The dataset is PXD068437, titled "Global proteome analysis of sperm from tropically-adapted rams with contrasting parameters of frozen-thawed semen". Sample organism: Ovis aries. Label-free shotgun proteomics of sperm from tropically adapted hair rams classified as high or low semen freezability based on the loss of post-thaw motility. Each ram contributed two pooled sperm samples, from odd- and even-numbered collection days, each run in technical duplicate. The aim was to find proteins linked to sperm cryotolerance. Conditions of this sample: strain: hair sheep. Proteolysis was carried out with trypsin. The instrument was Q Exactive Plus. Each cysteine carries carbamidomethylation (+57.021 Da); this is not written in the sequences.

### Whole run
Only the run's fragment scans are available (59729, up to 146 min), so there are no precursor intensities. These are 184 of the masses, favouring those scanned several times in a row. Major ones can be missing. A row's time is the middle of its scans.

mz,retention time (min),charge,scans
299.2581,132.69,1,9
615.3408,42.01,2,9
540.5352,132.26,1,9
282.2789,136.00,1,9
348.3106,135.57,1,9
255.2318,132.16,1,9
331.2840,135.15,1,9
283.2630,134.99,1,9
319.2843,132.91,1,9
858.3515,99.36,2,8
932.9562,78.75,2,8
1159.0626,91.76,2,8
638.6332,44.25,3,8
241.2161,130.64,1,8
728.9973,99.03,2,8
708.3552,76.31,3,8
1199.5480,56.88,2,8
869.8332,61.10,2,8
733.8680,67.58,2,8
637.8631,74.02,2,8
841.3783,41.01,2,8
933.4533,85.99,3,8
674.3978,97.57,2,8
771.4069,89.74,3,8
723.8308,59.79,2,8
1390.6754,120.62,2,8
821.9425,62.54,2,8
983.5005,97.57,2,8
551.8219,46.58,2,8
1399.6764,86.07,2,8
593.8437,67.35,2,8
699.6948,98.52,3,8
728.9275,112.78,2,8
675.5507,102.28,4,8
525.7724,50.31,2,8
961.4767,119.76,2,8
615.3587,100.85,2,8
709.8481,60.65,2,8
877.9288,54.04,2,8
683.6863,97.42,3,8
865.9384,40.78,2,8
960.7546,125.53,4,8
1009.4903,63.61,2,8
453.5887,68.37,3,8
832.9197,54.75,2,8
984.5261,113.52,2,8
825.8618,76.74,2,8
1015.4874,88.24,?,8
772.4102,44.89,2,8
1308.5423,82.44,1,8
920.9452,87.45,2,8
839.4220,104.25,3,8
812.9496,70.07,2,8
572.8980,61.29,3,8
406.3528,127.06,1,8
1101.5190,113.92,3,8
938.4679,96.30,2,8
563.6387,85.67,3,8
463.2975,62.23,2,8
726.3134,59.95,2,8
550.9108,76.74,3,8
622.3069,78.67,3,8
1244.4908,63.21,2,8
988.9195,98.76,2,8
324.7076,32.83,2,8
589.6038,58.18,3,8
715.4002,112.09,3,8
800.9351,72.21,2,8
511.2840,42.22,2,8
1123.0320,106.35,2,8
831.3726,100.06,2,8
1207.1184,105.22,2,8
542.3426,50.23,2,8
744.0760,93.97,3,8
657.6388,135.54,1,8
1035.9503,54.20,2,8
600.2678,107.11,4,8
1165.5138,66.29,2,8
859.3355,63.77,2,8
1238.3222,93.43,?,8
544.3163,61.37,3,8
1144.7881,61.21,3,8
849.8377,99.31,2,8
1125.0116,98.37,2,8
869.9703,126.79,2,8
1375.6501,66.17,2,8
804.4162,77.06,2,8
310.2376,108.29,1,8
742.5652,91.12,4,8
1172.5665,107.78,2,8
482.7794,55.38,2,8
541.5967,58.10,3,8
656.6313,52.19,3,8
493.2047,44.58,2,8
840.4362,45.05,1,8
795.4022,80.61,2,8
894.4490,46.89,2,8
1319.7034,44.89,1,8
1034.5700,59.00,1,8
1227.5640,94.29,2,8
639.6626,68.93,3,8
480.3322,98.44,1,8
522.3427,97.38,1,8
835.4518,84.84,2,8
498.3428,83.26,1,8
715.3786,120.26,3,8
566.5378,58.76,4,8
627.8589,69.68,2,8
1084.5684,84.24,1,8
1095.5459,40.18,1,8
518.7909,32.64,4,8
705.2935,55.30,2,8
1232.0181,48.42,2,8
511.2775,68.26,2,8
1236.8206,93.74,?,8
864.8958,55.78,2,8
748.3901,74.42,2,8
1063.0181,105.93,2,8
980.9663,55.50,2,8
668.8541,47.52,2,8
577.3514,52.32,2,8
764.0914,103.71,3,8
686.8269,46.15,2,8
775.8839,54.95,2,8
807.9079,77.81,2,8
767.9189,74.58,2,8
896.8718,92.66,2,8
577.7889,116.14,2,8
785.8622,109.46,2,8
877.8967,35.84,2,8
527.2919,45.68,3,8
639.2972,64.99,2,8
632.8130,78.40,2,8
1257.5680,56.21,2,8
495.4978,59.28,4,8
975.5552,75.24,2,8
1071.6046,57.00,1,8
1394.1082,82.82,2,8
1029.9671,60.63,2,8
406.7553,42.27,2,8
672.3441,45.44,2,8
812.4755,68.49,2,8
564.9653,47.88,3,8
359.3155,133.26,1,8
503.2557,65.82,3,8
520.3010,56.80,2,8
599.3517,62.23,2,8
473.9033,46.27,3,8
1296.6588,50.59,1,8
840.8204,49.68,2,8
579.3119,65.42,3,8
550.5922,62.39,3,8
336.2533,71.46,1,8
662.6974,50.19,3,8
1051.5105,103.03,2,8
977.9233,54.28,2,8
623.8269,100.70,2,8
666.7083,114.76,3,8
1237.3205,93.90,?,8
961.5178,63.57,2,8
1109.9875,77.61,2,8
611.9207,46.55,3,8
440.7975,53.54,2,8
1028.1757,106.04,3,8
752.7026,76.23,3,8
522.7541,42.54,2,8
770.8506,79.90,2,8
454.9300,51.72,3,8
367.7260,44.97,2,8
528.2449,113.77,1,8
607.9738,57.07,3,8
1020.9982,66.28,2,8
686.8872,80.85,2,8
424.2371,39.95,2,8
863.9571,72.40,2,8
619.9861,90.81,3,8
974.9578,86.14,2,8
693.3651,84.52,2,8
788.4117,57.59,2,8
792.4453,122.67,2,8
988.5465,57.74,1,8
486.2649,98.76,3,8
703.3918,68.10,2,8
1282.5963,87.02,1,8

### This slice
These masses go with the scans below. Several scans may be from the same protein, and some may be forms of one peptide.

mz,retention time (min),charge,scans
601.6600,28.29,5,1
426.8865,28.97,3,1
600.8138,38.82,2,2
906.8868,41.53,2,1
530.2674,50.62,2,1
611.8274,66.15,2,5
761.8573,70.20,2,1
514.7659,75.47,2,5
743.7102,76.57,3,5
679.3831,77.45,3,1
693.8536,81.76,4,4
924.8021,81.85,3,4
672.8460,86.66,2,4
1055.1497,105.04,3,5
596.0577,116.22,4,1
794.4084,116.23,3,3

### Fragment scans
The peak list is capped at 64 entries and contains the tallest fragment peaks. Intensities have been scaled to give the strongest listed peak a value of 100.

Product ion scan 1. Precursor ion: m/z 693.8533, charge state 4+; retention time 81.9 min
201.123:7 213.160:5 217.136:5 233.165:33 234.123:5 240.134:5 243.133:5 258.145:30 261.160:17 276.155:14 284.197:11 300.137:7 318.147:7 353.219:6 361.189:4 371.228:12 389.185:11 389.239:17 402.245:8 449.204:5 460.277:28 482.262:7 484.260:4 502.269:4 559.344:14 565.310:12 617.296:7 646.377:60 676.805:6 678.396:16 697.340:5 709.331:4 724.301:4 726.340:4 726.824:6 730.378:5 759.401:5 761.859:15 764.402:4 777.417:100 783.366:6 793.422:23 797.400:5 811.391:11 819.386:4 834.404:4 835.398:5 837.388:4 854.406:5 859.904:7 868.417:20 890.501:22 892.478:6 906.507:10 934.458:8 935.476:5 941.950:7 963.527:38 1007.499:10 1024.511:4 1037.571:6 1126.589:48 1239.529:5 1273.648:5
What it could be:
* GLLSQQHQDKEEEVNFLMSVALEK, 99%
Source protein: Uncharacterized protein (LOC105613829, A0AC11CB06)
Fragment annotation: 777.417 y7 | 646.377 y6 | 233.165 int. FL-CO | 258.145 y2-H2O | 460.277 y4 | 890.501 y8 | 868.417 b15^2 | 261.160 int. FL | 389.239 y3 | 761.859 b13^2 | 559.344 y5 | 276.155 y2 | 371.228 b4 | 389.185 int. MSVA | 811.391 b14^2 | 284.197 b3 | 1007.499 b9 | 318.147 int. MSV | 941.950 b16^2 | 482.262 b5-NH3 | 300.137 int. MSV-H2O | 859.904 b15-NH3^2 | 201.123 int. LS | 1037.571 y9 | 353.219 b4-H2O | 697.340 b12^2 | 243.133 int. LE | 759.401 y7-H2O | 764.402 b7 | 361.189 int. VNF

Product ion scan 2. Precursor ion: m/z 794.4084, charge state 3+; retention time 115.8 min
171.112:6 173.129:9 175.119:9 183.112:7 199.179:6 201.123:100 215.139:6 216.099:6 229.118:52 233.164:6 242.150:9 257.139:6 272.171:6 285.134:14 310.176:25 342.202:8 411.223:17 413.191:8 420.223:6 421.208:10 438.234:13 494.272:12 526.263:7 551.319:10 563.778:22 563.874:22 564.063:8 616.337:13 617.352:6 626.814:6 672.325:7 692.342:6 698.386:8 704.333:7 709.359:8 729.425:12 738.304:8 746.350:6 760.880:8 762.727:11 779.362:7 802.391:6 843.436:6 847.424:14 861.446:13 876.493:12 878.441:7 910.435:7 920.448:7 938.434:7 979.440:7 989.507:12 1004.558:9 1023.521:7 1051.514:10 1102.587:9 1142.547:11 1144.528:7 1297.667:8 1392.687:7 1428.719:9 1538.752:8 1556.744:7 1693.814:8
What it could be:
* DLLSIFHQMGHIQYFLQYK, 99%
Source protein: Uncharacterized protein (LOC105613829, A0AC11CB06)
Fragment annotation: 201.123 a2 | 229.118 b2 | 310.176 y2 | 411.223 b4-H2O | 285.134 int. FH | 861.446 y6 | 438.234 y3 | 989.507 y7 | 1142.547 b10 | 421.208 y3-NH3 | 551.319 y4 | 1102.587 y8 | 242.150 int. IQ | 342.202 b3 | 1538.752 y12-NH3 | 760.880 b13^2 | 698.386 y5 | 413.191 int. FHQ | 920.448 y14^2 | 1392.687 b12 | 420.223 y3-H2O | 257.139 int. FH-CO

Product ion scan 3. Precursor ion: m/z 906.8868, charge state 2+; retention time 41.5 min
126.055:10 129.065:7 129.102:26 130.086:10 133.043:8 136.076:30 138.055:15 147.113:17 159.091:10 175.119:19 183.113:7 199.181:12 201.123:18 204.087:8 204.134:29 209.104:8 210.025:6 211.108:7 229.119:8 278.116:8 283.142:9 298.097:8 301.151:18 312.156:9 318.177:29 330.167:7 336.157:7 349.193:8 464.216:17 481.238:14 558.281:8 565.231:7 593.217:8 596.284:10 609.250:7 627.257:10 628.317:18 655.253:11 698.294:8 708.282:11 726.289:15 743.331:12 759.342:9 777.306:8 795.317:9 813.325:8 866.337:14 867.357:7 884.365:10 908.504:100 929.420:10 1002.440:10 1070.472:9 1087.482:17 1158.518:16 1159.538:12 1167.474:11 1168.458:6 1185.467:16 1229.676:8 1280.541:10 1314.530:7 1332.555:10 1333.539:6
What it could be:
* EVECHASAWDFYNGK, 99%
Source protein: Uncharacterized protein (LOC105613829, A0AC11CB06)
Fragment annotation: 136.076 imm(Y) | 204.134 y2 | 318.177 y3 | 129.102 y1-H2O | 301.151 y3-NH3 | 628.317 y5 | 201.123 a2 | 464.216 y4-NH3 | 147.113 y1 | 1087.482 y9 | 1185.467 b10 | 1158.518 y10 | 726.289 b6 | 866.337 b8-H2O | 481.238 y4 | 743.331 y6 | 655.253 b5 | 1167.474 b10-H2O | 708.282 b6-H2O | 929.420 y7 | 884.365 b8 | 627.257 a5 | 130.086 y1-NH3 | 1332.555 b11 | 159.091 imm(W) | 795.317 b7-H2O | 1070.472 y9-NH3 | 813.325 b7 | 229.119 b2 | 133.043 imm(C(cam)) | 698.294 a6 | 209.104 int. HA | 278.116 int. YN | 298.097 int. CH | 1314.530 b11-H2O | 211.108 b2-H2O | 330.167 a3

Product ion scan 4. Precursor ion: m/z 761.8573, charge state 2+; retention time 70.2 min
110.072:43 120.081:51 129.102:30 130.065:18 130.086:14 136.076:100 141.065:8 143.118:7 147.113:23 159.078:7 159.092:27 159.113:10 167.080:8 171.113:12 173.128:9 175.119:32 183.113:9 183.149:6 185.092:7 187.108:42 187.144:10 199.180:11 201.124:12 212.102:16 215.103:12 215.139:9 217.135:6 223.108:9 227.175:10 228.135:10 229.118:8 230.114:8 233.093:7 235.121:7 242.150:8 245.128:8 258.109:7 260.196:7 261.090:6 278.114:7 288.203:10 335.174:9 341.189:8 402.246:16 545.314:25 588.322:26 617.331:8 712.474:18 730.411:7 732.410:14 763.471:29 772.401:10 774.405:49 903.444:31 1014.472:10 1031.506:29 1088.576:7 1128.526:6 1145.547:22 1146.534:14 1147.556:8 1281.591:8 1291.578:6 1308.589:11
What it could be:
* DVYNQEWWNLR, 99%
Source protein: Uncharacterized protein (LOC105613829, A0AC11CB06)
Fragment annotation: 136.076 imm(Y) | 774.405 y5 | 187.108 a2 | 175.119 y1 | 903.444 y6 | 1031.506 y7 | 159.092 imm(W) | 588.322 y4 | 1145.547 y8 | 402.246 y3 | 215.103 b2 | 1014.472 y7-NH3 | 228.135 int. NL | 288.203 y2 | 230.114 int. QE-CO | 278.114 int. YN | 258.109 int. QE | 1128.526 y8-NH3 | 1291.578 y9-NH3

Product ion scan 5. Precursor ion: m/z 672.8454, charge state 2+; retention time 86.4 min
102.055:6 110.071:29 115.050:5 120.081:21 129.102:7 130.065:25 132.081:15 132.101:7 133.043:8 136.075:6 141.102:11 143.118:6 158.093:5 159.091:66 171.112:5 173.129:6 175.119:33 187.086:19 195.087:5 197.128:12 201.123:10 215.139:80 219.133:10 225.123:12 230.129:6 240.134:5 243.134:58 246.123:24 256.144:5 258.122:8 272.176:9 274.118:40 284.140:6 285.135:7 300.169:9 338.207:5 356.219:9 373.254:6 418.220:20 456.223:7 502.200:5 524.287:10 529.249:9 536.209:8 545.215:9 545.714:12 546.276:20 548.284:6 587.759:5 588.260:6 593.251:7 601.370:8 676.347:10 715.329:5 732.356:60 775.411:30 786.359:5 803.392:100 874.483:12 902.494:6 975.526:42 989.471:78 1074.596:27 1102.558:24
What it could be:
* ELLWAWQGWR, 99%
Source protein: Uncharacterized protein (LOC105613829, A0AC11CB06)
Fragment annotation: 803.392 y6 | 215.139 a2 | 989.471 y7 | 159.091 imm(W) | 732.356 y5 | 243.134 b2 | 175.119 y1 | 1102.558 y8 | 546.276 y4 | 418.220 y3 | 225.123 b2-H2O | 524.287 b4-H2O | 300.169 int. LW | 272.176 int. LW-CO | 529.249 y4-NH3 | 356.219 b3 | 258.122 int. WA | 102.055 a1 | 230.129 int. WA-CO | 715.329 y5-NH3 | 338.207 b3-H2O | 158.093 y1-NH3 | 786.359 y6-NH3

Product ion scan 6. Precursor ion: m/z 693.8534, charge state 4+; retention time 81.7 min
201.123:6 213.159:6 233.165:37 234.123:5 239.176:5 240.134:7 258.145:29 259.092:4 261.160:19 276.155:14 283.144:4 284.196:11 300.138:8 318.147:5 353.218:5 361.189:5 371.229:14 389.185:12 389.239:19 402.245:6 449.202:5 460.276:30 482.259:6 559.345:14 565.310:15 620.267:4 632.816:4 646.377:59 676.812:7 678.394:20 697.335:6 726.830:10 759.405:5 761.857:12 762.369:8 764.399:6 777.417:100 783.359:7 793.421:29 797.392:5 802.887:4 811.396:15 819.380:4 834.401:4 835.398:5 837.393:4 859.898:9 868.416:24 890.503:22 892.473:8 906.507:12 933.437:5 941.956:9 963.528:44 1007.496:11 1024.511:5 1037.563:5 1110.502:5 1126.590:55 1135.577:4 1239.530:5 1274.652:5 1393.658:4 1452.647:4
Same precursor as scan 1 and at about the same time. Recurring here: scan 1's y2, y3, y4, y5, y6, y7, y8 and y9.
What it could be:
* GLLSQQHQDKEEEVNFLMSVALEK, 99%
Source protein: Uncharacterized protein (LOC105613829, A0AC11CB06)
Fragment annotation: 777.417 y7 | 646.377 y6 | 233.165 int. FL-CO | 460.276 y4 | 258.145 y2-H2O | 868.416 b15^2 | 890.503 y8 | 389.239 y3 | 261.160 int. FL | 811.396 b14^2 | 559.345 y5 | 276.155 y2 | 371.229 b4 | 389.185 int. MSVA | 761.857 b13^2 | 1007.496 b9 | 284.196 b3 | 941.956 b16^2 | 859.898 b15-NH3^2 | 300.138 int. MSV-H2O | 892.473 b8 | 764.399 b7 | 697.335 b12^2 | 482.259 b5-NH3 | 201.123 int. LS | 1037.563 y9 | 361.189 int. VNF | 759.405 y7-H2O | 318.147 int. MSV | 933.437 b16-NH3^2 | 353.218 b4-H2O | 259.092 int. EE | 632.816 b11^2 | 1393.658 b12 | 1135.577 b10 | 802.887 b14-NH3^2

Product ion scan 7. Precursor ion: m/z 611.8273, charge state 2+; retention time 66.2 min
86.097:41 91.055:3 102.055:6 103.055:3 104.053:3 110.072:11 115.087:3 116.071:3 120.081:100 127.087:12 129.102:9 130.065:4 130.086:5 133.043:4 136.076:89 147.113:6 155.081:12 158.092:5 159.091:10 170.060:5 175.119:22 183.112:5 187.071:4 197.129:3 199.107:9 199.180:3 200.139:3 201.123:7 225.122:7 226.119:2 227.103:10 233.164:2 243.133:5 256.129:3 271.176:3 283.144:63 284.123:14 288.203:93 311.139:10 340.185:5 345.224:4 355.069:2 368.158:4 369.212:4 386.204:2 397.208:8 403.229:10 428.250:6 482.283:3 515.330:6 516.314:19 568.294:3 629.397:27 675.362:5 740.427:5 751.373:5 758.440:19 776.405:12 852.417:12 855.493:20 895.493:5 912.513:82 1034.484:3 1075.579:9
What it could be:
* FYGPELIDLR, 99%
Source protein: Uncharacterized protein (LOC105613829, A0AC11CB06)
Fragment annotation: 120.081 imm(F) | 288.203 y2 | 136.076 imm(Y) | 912.513 y8 | 283.144 a2 | 86.097 imm(L/I) | 629.397 y5 | 175.119 y1 | 855.493 y7 | 758.440 y6 | 516.314 y4 | 284.123 int. GPE | 127.087 int. GP-CO | 155.081 int. GP | 403.229 y3 | 311.139 b2 | 227.103 int. PE | 1075.579 y9 | 199.107 int. PE-CO | 397.208 int. GPEL | 225.122 int. EL-H2O | 102.055 imm(E) | 428.250 y7^2 | 340.185 int. PEL | 740.427 y6-H2O | 243.133 int. EL | 158.092 y1-NH3 | 895.493 y8-NH3 | 368.158 b3 | 568.294 int. PELID | 271.176 y2-NH3 | 386.204 y3-NH3

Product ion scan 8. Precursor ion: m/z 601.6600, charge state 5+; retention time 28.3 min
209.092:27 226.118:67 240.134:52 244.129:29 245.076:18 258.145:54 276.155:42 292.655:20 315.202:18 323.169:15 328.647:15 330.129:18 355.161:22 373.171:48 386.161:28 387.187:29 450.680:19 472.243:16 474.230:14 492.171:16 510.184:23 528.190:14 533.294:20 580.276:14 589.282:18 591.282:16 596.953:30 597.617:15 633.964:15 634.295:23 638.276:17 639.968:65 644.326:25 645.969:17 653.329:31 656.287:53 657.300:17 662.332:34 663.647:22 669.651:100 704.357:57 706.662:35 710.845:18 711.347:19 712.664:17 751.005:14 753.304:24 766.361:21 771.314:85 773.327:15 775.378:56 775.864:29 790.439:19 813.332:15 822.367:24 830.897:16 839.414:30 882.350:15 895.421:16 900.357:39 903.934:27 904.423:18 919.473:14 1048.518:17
What it could be: not identified

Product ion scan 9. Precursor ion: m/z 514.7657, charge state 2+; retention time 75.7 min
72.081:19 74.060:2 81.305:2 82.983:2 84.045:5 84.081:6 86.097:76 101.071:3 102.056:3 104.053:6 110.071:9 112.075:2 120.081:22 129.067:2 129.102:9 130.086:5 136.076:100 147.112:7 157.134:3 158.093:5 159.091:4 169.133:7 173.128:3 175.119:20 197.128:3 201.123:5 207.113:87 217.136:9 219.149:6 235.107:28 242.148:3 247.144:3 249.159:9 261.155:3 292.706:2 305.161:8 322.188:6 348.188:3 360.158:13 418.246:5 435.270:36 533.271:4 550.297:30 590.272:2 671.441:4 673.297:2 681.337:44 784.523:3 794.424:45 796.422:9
What it could be:
* AYLMDLFR, 99%
Source protein: Uncharacterized protein (LOC105613829, A0AC11CB06)
Fragment annotation: 136.076 imm(Y) | 207.113 a2 | 86.097 imm(L/I) | 794.424 y6 | 681.337 y5 | 435.270 y3 | 550.297 y4 | 235.107 b2 | 120.081 imm(F) | 175.119 y1 | 360.158 int. LMD | 305.161 y2-NH3 | 104.053 imm(M) | 322.188 y2 | 418.246 y3-NH3 | 158.093 y1-NH3 | 533.271 y4-NH3 | 348.188 b3

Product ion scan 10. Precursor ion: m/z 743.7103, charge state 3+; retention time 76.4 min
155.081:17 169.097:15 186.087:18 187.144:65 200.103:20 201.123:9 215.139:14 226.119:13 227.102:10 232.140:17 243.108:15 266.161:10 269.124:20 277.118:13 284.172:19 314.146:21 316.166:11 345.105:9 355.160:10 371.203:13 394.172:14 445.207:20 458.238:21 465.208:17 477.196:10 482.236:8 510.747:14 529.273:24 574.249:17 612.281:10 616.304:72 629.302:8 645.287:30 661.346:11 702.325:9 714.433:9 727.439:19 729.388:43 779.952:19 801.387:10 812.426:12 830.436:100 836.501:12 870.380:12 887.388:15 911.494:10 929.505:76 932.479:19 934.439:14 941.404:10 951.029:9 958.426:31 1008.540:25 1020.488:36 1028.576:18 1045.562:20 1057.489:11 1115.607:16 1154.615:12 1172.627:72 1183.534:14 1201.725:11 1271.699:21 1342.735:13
What it could be:
* AGANPAFEEAVGSVVTLSASSHK, 99%
Source protein: Uncharacterized protein (LOC105613829, A0AC11CB06)
Fragment annotation: 830.436 y8 | 929.505 y9 | 616.304 y6 | 1172.627 y12 | 187.144 int. TL-CO | 729.388 y7 | 958.426 b10 | 645.287 int. PAFEEA | 529.273 y5 | 314.146 b4 | 1271.699 y13 | 458.238 y4 | 445.207 int. PAFE | 200.103 b3 | 284.172 y2 | 1028.576 y10 | 186.087 int. AN | 465.208 b6-NH3 | 574.249 int. PAFEE | 1115.607 y11 | 887.388 b9 | 243.108 int. GAN | 169.097 int. PA | 1183.534 b13-H2O | 394.172 b5-NH3 | 215.139 int. TL | 1342.735 y14 | 371.203 y3 | 277.118 int. FE | 1154.615 y12-H2O | 812.426 y8-H2O | 316.166 int. PAF | 1057.489 b11 | 477.196 int. AFEE | 266.161 y2-H2O | 911.494 y9-H2O | 612.281 b7-NH3 | 941.404 b10-NH3 | 201.123 int. VT | 629.302 b7 | 482.236 b6

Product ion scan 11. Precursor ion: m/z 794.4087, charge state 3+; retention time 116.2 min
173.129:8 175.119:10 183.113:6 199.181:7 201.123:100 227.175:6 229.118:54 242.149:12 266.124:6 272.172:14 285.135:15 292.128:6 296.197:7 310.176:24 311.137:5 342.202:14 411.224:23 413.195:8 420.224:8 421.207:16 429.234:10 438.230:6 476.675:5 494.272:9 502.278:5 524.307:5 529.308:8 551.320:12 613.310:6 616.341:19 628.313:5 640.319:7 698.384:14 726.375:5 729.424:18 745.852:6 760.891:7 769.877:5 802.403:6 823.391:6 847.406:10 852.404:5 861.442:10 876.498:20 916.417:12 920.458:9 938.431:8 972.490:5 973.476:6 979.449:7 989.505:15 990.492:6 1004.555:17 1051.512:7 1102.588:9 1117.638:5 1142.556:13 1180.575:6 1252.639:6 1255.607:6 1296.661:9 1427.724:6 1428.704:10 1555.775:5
Same precursor as scan 2 and at about the same time. Shared peaks include scan 2's y2, y3, y4, y5, y6, y7, y8 and y14^2.
What it could be:
* DLLSIFHQMGHIQYFLQYK, 99%
Source protein: Uncharacterized protein (LOC105613829, A0AC11CB06)
Fragment annotation: 201.123 a2 | 229.118 b2 | 310.176 y2 | 411.224 b4-H2O | 421.207 y3-NH3 | 989.505 y7 | 285.135 int. FH | 698.384 y5 | 342.202 b3 | 1142.556 b10 | 242.149 int. IQ | 551.320 y4 | 861.442 y6 | 429.234 b4 | 1102.588 y8 | 920.458 y14^2 | 1296.661 y10 | 420.224 y3-H2O | 413.195 int. FHQ | 760.891 b13^2 | 640.319 b11^2 | 199.181 int. LL-CO | 266.124 int. HQ | 1427.724 y11 | 438.230 y3 | 292.128 int. QY | 227.175 int. LL | 311.137 int. YF | 524.307 b5-H2O | 769.877 y12-NH3^2 | 972.490 b16^2 | 1555.775 y12

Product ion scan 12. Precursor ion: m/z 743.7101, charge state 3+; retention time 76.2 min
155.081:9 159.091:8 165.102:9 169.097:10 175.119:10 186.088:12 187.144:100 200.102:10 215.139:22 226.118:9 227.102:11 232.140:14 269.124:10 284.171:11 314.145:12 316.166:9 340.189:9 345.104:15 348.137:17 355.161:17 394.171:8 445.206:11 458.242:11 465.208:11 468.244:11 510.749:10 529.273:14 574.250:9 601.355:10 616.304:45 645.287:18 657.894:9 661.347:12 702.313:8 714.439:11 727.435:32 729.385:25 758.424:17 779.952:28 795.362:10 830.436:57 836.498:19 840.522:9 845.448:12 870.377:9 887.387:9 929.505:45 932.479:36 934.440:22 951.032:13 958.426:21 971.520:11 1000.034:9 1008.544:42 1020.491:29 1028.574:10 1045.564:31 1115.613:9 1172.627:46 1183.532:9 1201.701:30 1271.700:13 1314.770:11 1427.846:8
The same precursor as scan 10 and at about the same time. The peaks in common include that scan's y6, y7, y8, y9, y10, y11, y12 and y13.
What it could be:
* AGANPAFEEAVGSVVTLSASSHK, 99%
Source protein: Uncharacterized protein (LOC105613829, A0AC11CB06)
Fragment annotation: 830.436 y8 | 1172.627 y12 | 616.304 y6 | 929.505 y9 | 729.385 y7 | 958.426 b10 | 645.287 int. PAFEEA | 529.273 y5 | 1271.700 y13 | 314.145 b4 | 445.206 int. PAFE | 284.171 y2 | 465.208 b6-NH3 | 200.102 b3 | 1028.574 y10 | 1115.613 y11 | 574.250 int. PAFEE | 316.166 int. PAF | 887.387 b9 | 1183.532 b13-H2O | 394.171 b5-NH3

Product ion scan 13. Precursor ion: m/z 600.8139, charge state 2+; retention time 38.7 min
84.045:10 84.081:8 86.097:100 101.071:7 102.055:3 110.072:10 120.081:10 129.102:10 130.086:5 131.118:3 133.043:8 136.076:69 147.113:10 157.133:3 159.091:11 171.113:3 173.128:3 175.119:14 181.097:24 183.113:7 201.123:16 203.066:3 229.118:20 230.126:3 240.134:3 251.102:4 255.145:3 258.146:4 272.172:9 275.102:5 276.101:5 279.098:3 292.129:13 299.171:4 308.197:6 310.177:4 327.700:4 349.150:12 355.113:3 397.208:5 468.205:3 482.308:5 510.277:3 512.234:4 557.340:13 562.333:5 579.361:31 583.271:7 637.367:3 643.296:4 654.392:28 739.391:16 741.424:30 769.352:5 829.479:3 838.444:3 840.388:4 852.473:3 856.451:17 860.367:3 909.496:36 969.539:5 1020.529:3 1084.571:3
What it could be:
* YQGLCPPIPR, 99%
Source protein: Uncharacterized protein (LOC105613829, A0AC11CB06)
Fragment annotation: 86.097 imm(L/I) | 136.076 imm(Y) | 909.496 y8 | 579.361 y5 | 739.391 y6 | 175.119 y1 | 292.129 b2 | 349.150 b3 | 84.045 imm(Q-NH3) | 272.172 y2 | 133.043 imm(C(cam)) | 101.071 imm(Q) | 308.197 int. PPI | 275.102 b2-NH3 | 482.308 y4 | 562.333 y5-NH3 | 299.171 int. QGL | 1020.529 y9-NH3 | 255.145 y2-NH3 | 852.473 y7 | 171.113 int. GL
Probable co-eluting peptide: ICGHYTQVAWADSYK (3+, m/z 600.28): 147.113 y1 | 310.177 y2 | 397.208 y3 | 468.205 b4 | 512.234 y4 | 583.271 y5 | 769.352 y6 | 840.388 y7 | 860.367 b7

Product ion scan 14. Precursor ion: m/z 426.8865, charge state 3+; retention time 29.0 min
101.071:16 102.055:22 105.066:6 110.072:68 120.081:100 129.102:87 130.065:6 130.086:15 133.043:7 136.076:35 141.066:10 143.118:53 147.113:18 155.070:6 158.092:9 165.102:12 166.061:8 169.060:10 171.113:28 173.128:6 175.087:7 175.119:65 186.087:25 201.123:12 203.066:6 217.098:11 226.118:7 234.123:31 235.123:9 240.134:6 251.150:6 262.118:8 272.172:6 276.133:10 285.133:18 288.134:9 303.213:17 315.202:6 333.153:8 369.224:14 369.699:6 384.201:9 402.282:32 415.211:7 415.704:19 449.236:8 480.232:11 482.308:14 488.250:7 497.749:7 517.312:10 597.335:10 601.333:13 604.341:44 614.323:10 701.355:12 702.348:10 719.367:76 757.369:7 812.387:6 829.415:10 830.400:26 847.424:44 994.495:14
What it could be:
* VANFQDSDVKR, 99%
Source protein: Uncharacterized protein (LOC105613829, A0AC11CB06)
Fragment annotation: 120.081 imm(F) | 719.367 y6 | 175.119 y1 | 143.118 a2 | 604.341 y5 | 847.424 y7 | 402.282 y3 | 234.123 int. NF-CO | 171.113 b2 | 830.400 y7-NH3 | 186.087 int. AN | 415.704 y7-NH3^2 | 303.213 y2 | 101.071 imm(Q) | 994.495 y8 | 701.355 y6-H2O | 829.415 y7-H2O | 702.348 y6-NH3 | 517.312 y4 | 276.133 int. FQ | 158.092 y1-NH3 | 262.118 int. NF | 333.153 int. ANF | 415.211 y7-H2O^2 | 497.749 y8^2 | 203.066 int. DS

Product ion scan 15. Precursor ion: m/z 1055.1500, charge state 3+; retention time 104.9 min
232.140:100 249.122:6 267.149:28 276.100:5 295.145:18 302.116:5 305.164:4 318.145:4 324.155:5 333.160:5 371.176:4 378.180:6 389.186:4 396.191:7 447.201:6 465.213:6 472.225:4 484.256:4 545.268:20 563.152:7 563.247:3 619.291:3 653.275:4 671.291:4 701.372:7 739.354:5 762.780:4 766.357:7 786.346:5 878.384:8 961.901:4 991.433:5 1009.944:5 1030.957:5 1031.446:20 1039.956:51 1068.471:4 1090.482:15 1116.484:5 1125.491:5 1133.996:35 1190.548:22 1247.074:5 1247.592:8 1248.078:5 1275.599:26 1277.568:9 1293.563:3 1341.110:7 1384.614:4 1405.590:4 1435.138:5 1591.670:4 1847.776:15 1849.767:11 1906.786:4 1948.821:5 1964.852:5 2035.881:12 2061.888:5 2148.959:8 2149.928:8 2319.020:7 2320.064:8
What it could be:
* FFTSMGLLSTPPEFWENSMMERPTDGR, 99%
Source protein: Uncharacterized protein (LOC105613829, A0AC11CB06)
Fragment annotation: 232.140 y2 | 1039.956 y17^2 | 1133.996 y19^2 | 267.149 a2 | 1275.599 y22^2 | 1190.548 y20^2 | 1031.446 y17-NH3^2 | 545.268 y5 | 295.145 b2 | 1090.482 y18^2 | 878.384 y14^2 | 701.372 y6 | 396.191 b3 | 766.357 b7-H2O | 1341.110 y23^2 | 249.122 int. FT | 378.180 b3-H2O | 465.213 b4-H2O | 1247.074 y21^2 | 276.100 int. SMG | 991.433 y16^2 | 324.155 int. PPE | 786.346 int. PPEFWE | 1435.138 y25^2 | 1964.852 y16-NH3 | 1030.957 y17-H2O^2 | 1125.491 y19-NH3^2 | 2061.888 y17-NH3 | 1591.670 y13-NH3 | 1384.614 y24^2 | 389.186 int. SMGL | 1405.590 y12-NH3 | 653.275 b6-H2O | 472.225 y8-H2O^2 | 671.291 b6 | 1293.563 y11

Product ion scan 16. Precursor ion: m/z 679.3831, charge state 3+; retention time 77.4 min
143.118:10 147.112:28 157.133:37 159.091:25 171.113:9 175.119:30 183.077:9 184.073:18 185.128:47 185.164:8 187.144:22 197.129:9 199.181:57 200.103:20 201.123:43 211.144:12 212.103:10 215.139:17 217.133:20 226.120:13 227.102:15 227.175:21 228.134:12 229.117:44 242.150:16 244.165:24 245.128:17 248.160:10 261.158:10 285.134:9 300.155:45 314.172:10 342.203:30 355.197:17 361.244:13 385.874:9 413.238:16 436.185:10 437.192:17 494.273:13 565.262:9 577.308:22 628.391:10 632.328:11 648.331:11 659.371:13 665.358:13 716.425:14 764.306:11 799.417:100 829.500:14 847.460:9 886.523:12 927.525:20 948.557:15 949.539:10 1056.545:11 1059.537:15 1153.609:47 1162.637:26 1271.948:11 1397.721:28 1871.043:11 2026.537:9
What it could be:
* ILDLALPFPEKPPEDITK, 99%
Source protein: Uncharacterized protein (LOC105613829, A0AC11CB06)
Fragment annotation: 799.417 y7 | 199.181 a2 | 1153.609 y10 | 300.155 int. DLA | 342.203 b3 | 1397.721 y12 | 147.112 y1 | 577.308 y10^2 | 227.175 b2 | 355.197 int. PEK | 413.238 int. LDLA | 361.244 y3 | 659.371 b12-NH3^2 | 1056.545 y9 | 248.160 y2

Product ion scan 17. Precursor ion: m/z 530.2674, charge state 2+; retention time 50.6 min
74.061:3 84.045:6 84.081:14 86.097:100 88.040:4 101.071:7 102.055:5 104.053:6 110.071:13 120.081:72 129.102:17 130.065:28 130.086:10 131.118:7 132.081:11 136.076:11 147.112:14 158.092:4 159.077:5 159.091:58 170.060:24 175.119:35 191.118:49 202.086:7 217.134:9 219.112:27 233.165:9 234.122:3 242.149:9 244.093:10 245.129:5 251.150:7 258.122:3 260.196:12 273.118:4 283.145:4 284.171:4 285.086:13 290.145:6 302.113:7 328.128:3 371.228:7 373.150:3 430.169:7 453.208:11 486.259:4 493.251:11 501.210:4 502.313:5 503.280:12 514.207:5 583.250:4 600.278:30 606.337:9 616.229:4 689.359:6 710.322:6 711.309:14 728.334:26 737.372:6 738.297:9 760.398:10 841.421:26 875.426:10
What it could be:
* AFLQFYDR, 99%
Source protein: Uncharacterized protein (LOC105613829, A0AC11CB06)
Fragment annotation: 86.097 imm(L/I) | 120.081 imm(F) | 191.118 a2 | 175.119 y1 | 600.278 y4 | 219.112 b2 | 728.334 y5 | 841.421 y6 | 711.309 y5-NH3 | 136.076 imm(Y) | 453.208 y3 | 242.149 int. LQ | 101.071 imm(Q) | 84.045 imm(Q-NH3) | 290.145 y2 | 710.322 y5-H2O | 273.118 y2-NH3 | 88.040 imm(D) | 583.250 y4-NH3 | 158.092 y1-NH3
Probable co-eluting peptide: WDAWNELK (2+, m/z 531.26): 147.112 y1 | 260.196 y2 | 302.113 b2 | 373.150 b3 | 503.280 y4 | 689.359 y5 | 760.398 y6 | 875.426 y7

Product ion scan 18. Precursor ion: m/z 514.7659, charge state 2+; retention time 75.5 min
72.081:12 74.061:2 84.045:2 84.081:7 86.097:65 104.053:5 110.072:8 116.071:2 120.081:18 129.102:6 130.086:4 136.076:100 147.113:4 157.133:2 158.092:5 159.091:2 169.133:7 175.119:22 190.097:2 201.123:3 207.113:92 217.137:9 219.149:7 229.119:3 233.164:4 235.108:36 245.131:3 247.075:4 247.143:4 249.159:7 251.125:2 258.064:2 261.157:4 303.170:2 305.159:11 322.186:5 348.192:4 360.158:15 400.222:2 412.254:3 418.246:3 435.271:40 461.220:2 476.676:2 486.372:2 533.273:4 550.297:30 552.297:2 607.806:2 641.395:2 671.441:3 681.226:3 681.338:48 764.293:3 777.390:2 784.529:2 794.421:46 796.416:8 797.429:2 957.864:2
Same precursor as scan 9 and at about the same time. Shared peaks include that scan's b2, b3, y1, y2, y3, y4, y5 and y6.
What it could be:
* AYLMDLFR, 99%
Source protein: Uncharacterized protein (LOC105613829, A0AC11CB06)
Fragment annotation: 136.076 imm(Y) | 207.113 a2 | 86.097 imm(L/I) | 681.338 y5 | 794.421 y6 | 435.271 y3 | 235.108 b2 | 550.297 y4 | 175.119 y1 | 120.081 imm(F) | 360.158 int. LMD | 305.159 y2-NH3 | 217.137 int. LM-CO | 158.092 y1-NH3 | 322.186 y2 | 104.053 imm(M) | 233.164 int. LF-CO | 261.157 int. LF | 247.075 int. MD | 348.192 b3 | 533.273 y4-NH3 | 418.246 y3-NH3 | 245.131 int. LM | 229.119 int. DL | 201.123 int. DL-CO | 777.390 y6-NH3 | 461.220 b4-H2O

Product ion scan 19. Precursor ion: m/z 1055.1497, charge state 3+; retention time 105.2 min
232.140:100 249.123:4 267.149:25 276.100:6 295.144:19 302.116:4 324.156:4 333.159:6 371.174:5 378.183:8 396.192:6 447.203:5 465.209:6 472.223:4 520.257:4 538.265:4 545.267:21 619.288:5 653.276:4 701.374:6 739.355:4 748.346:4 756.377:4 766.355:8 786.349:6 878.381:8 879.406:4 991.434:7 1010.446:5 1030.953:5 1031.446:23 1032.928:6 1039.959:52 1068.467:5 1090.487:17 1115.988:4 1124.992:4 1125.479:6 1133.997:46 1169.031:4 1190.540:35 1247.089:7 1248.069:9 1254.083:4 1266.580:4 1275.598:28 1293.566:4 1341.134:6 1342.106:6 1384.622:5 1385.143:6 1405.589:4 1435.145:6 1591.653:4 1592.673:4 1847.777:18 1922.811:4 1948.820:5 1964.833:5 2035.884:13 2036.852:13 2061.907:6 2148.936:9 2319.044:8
Same precursor as scan 15 and at about the same time. Shared peaks include scan 15's y18^2, y19^2, y20^2, y21^2, y22^2, y23^2, y24^2 and y25^2.
What it could be:
* FFTSMGLLSTPPEFWENSMMERPTDGR, 99%
Source protein: Uncharacterized protein (LOC105613829, A0AC11CB06)
Fragment annotation: 232.140 y2 | 1039.959 y17^2 | 1133.997 y19^2 | 1190.540 y20^2 | 1275.598 y22^2 | 267.149 a2 | 1031.446 y17-NH3^2 | 545.267 y5 | 295.144 b2 | 1090.487 y18^2 | 378.183 b3-H2O | 878.381 y14^2 | 766.355 b7-H2O | 991.434 y16^2 | 1247.089 y21^2 | 786.349 int. PPEFWE | 1125.479 y19-NH3^2 | 465.209 b4-H2O | 1341.134 y23^2 | 701.374 y6 | 276.100 int. SMG | 396.192 b3 | 1435.145 y25^2 | 2061.907 y17-NH3 | 1964.833 y16-NH3 | 1030.953 y17-H2O^2 | 1384.622 y24^2 | 324.156 int. PPE | 249.123 int. FT | 653.276 b6-H2O | 1405.589 y12-NH3 | 1266.580 y22-H2O^2 | 472.223 y8-H2O^2 | 1293.566 y11 | 1124.992 y19-H2O^2 | 1591.653 y13-NH3

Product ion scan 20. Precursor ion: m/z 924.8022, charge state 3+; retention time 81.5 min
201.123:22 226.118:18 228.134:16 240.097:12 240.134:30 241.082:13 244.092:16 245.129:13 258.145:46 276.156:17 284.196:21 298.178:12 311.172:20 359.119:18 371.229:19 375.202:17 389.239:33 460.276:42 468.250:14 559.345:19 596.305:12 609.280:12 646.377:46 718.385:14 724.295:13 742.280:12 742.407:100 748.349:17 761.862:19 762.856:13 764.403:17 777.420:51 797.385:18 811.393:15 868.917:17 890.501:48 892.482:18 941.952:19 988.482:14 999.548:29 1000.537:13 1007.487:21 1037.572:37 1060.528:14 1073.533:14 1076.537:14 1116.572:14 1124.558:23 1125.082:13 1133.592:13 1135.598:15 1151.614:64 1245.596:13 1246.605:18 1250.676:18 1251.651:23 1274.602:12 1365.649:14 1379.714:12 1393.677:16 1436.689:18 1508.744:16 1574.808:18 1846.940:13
The same neutral mass as scan 6, in a different charge state and at about the same time. Shared peaks include scan 6's y2, y3, y4, y5, y6, y7, y8 and y9.
What it could be:
* GLLSQQHQDKEEEVNFLMSVALEK, 99%
Source protein: Uncharacterized protein (LOC105613829, A0AC11CB06)
Fragment annotation: 1151.614 y10 | 777.420 y7 | 890.501 y8 | 258.145 y2-H2O | 646.377 y6 | 460.276 y4 | 1037.572 y9 | 389.239 y3 | 201.123 int. LS | 1007.487 b9 | 284.196 b3 | 559.345 y5 | 761.862 b13^2 | 941.952 b16^2 | 371.229 b4 | 1250.676 y11 | 1246.605 b11-H2O | 276.156 y2 | 375.202 int. NFL | 764.403 b7 | 244.092 int. QD | 1393.677 b12 | 1135.598 b10 | 811.393 b14^2 | 1073.533 y18^2 | 1133.592 y10-H2O | 1379.714 y12

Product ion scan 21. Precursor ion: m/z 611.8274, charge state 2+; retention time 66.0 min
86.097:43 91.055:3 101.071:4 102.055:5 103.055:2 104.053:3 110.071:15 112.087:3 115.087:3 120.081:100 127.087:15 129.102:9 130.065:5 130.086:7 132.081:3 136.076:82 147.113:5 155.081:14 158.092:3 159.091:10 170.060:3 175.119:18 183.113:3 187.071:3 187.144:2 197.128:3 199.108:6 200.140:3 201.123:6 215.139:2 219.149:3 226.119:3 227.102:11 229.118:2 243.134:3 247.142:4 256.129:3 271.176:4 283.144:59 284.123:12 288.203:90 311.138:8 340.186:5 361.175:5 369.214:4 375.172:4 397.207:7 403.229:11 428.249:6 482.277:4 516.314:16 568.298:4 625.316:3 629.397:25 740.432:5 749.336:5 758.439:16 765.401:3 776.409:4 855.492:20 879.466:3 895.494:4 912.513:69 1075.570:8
Same precursor as scan 7 and at about the same time. The peaks in common include that scan's y3, y4, y5, y6, y7, y7^2, y8 and y9.
What it could be:
* FYGPELIDLR, 99%
Source protein: Uncharacterized protein (LOC105613829, A0AC11CB06)
Fragment annotation: 120.081 imm(F) | 288.203 y2 | 136.076 imm(Y) | 912.513 y8 | 283.144 a2 | 86.097 imm(L/I) | 629.397 y5 | 855.492 y7 | 175.119 y1 | 516.314 y4 | 758.439 y6 | 127.087 int. GP-CO | 155.081 int. GP | 284.123 int. GPE | 403.229 y3 | 227.102 int. PE | 311.138 b2 | 1075.570 y9 | 397.207 int. GPEL | 199.108 int. PE-CO | 428.249 y7^2 | 201.123 int. ID-CO | 102.055 imm(E) | 340.186 int. PEL | 740.432 y6-H2O | 895.494 y8-NH3 | 271.176 y2-NH3 | 568.298 int. PELID | 158.092 y1-NH3 | 243.134 int. EL | 112.087 imm(R-NH3) | 229.118 int. ID | 215.139 int. EL-CO

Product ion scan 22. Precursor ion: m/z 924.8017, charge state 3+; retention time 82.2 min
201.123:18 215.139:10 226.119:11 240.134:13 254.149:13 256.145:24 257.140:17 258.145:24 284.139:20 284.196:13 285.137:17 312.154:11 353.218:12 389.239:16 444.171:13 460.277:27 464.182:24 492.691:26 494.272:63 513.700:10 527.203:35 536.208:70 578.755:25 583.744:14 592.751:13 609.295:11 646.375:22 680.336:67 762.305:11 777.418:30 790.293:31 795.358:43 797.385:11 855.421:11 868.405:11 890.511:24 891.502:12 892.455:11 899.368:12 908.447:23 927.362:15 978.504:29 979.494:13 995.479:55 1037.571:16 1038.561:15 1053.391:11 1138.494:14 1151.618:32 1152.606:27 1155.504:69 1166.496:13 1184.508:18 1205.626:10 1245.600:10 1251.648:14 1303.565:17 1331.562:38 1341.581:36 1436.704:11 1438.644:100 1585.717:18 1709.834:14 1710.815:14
Same neutral mass as scan 1, in a different charge state and at about the same time. The peaks in common include scan 1's b3, b15^2, y3, y4, y6, y7, y8 and y9.
What it could be:
* GLLSQQHQDKEEEVNFLMSVALEK, 90%
Source protein: Uncharacterized protein (LOC105613829, A0AC11CB06)
Fragment annotation: 1151.618 y10 | 777.418 y7 | 460.277 y4 | 258.145 y2-H2O | 890.511 y8 | 646.375 y6 | 1037.571 y9 | 389.239 y3 | 284.196 b3 | 353.218 b4-H2O | 868.405 b15^2 | 892.455 b8

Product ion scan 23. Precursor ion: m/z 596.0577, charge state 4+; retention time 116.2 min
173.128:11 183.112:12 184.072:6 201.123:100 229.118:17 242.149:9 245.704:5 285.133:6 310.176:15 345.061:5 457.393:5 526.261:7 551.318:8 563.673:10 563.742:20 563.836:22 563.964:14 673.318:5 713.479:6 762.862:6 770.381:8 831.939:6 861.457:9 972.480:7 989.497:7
Same neutral mass as scan 2, at another charge and at about the same time. Recurring here: that scan's b2, y2, y4, y6 and y7.
What it could be:
* DLLSIFHQMGHIQYFLQYK, 90%
Source protein: Uncharacterized protein (LOC105613829, A0AC11CB06)
Fragment annotation: 201.123 a2 | 229.118 b2 | 310.176 y2 | 861.457 y6 | 242.149 int. IQ | 551.318 y4 | 989.497 y7 | 972.480 b16^2 | 285.133 int. FH

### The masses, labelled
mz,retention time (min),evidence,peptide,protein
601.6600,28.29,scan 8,no label,-
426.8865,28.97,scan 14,VANFQDSDVKR,Uncharacterized protein (A0AC11CB06)
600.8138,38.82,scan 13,YQGLCPPIPR,Uncharacterized protein (A0AC11CB06)
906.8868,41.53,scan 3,EVECHASAWDFYNGK,Uncharacterized protein (A0AC11CB06)
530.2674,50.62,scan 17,AFLQFYDR,Uncharacterized protein (A0AC11CB06)
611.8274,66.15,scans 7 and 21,FYGPELIDLR,Uncharacterized protein (A0AC11CB06)
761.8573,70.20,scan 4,DVYNQEWWNLR,Uncharacterized protein (A0AC11CB06)
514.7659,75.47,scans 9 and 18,AYLMDLFR,Uncharacterized protein (A0AC11CB06)
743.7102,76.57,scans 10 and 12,AGANPAFEEAVGSVVTLSASSHK,Uncharacterized protein (A0AC11CB06)
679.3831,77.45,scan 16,ILDLALPFPEKPPEDITK,Uncharacterized protein (A0AC11CB06)
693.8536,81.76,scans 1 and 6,GLLSQQHQDKEEEVNFLMSVALEK,Uncharacterized protein (A0AC11CB06)
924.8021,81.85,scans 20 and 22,GLLSQQHQDKEEEVNFLMSVALEK,Uncharacterized protein (A0AC11CB06)
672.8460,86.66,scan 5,ELLWAWQGWR,Uncharacterized protein (A0AC11CB06)
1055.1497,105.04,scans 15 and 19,FFTSMGLLSTPPEFWENSMMERPTDGR,Uncharacterized protein (A0AC11CB06)
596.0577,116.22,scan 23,DLLSIFHQMGHIQYFLQYK,Uncharacterized protein (A0AC11CB06)
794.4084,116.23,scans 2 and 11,DLLSIFHQMGHIQYFLQYK,Uncharacterized protein (A0AC11CB06)

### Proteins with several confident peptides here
- Scans 1, 2, 3, 4, 5, 6, 7, 9, 10, 11, 12, 13, 14, 15, 16, 17, 18, 19, 20, 21, 22 and 23: 13 peptides of Uncharacterized protein (LOC105613829, A0AC11CB06). These scans cover residues 57-64, 115-125, 188-197, 269-278, 297-314, 333-374, 388-406, 414-436, 442-465, 472-479, 490-500 and 503-512 of its 776 residues.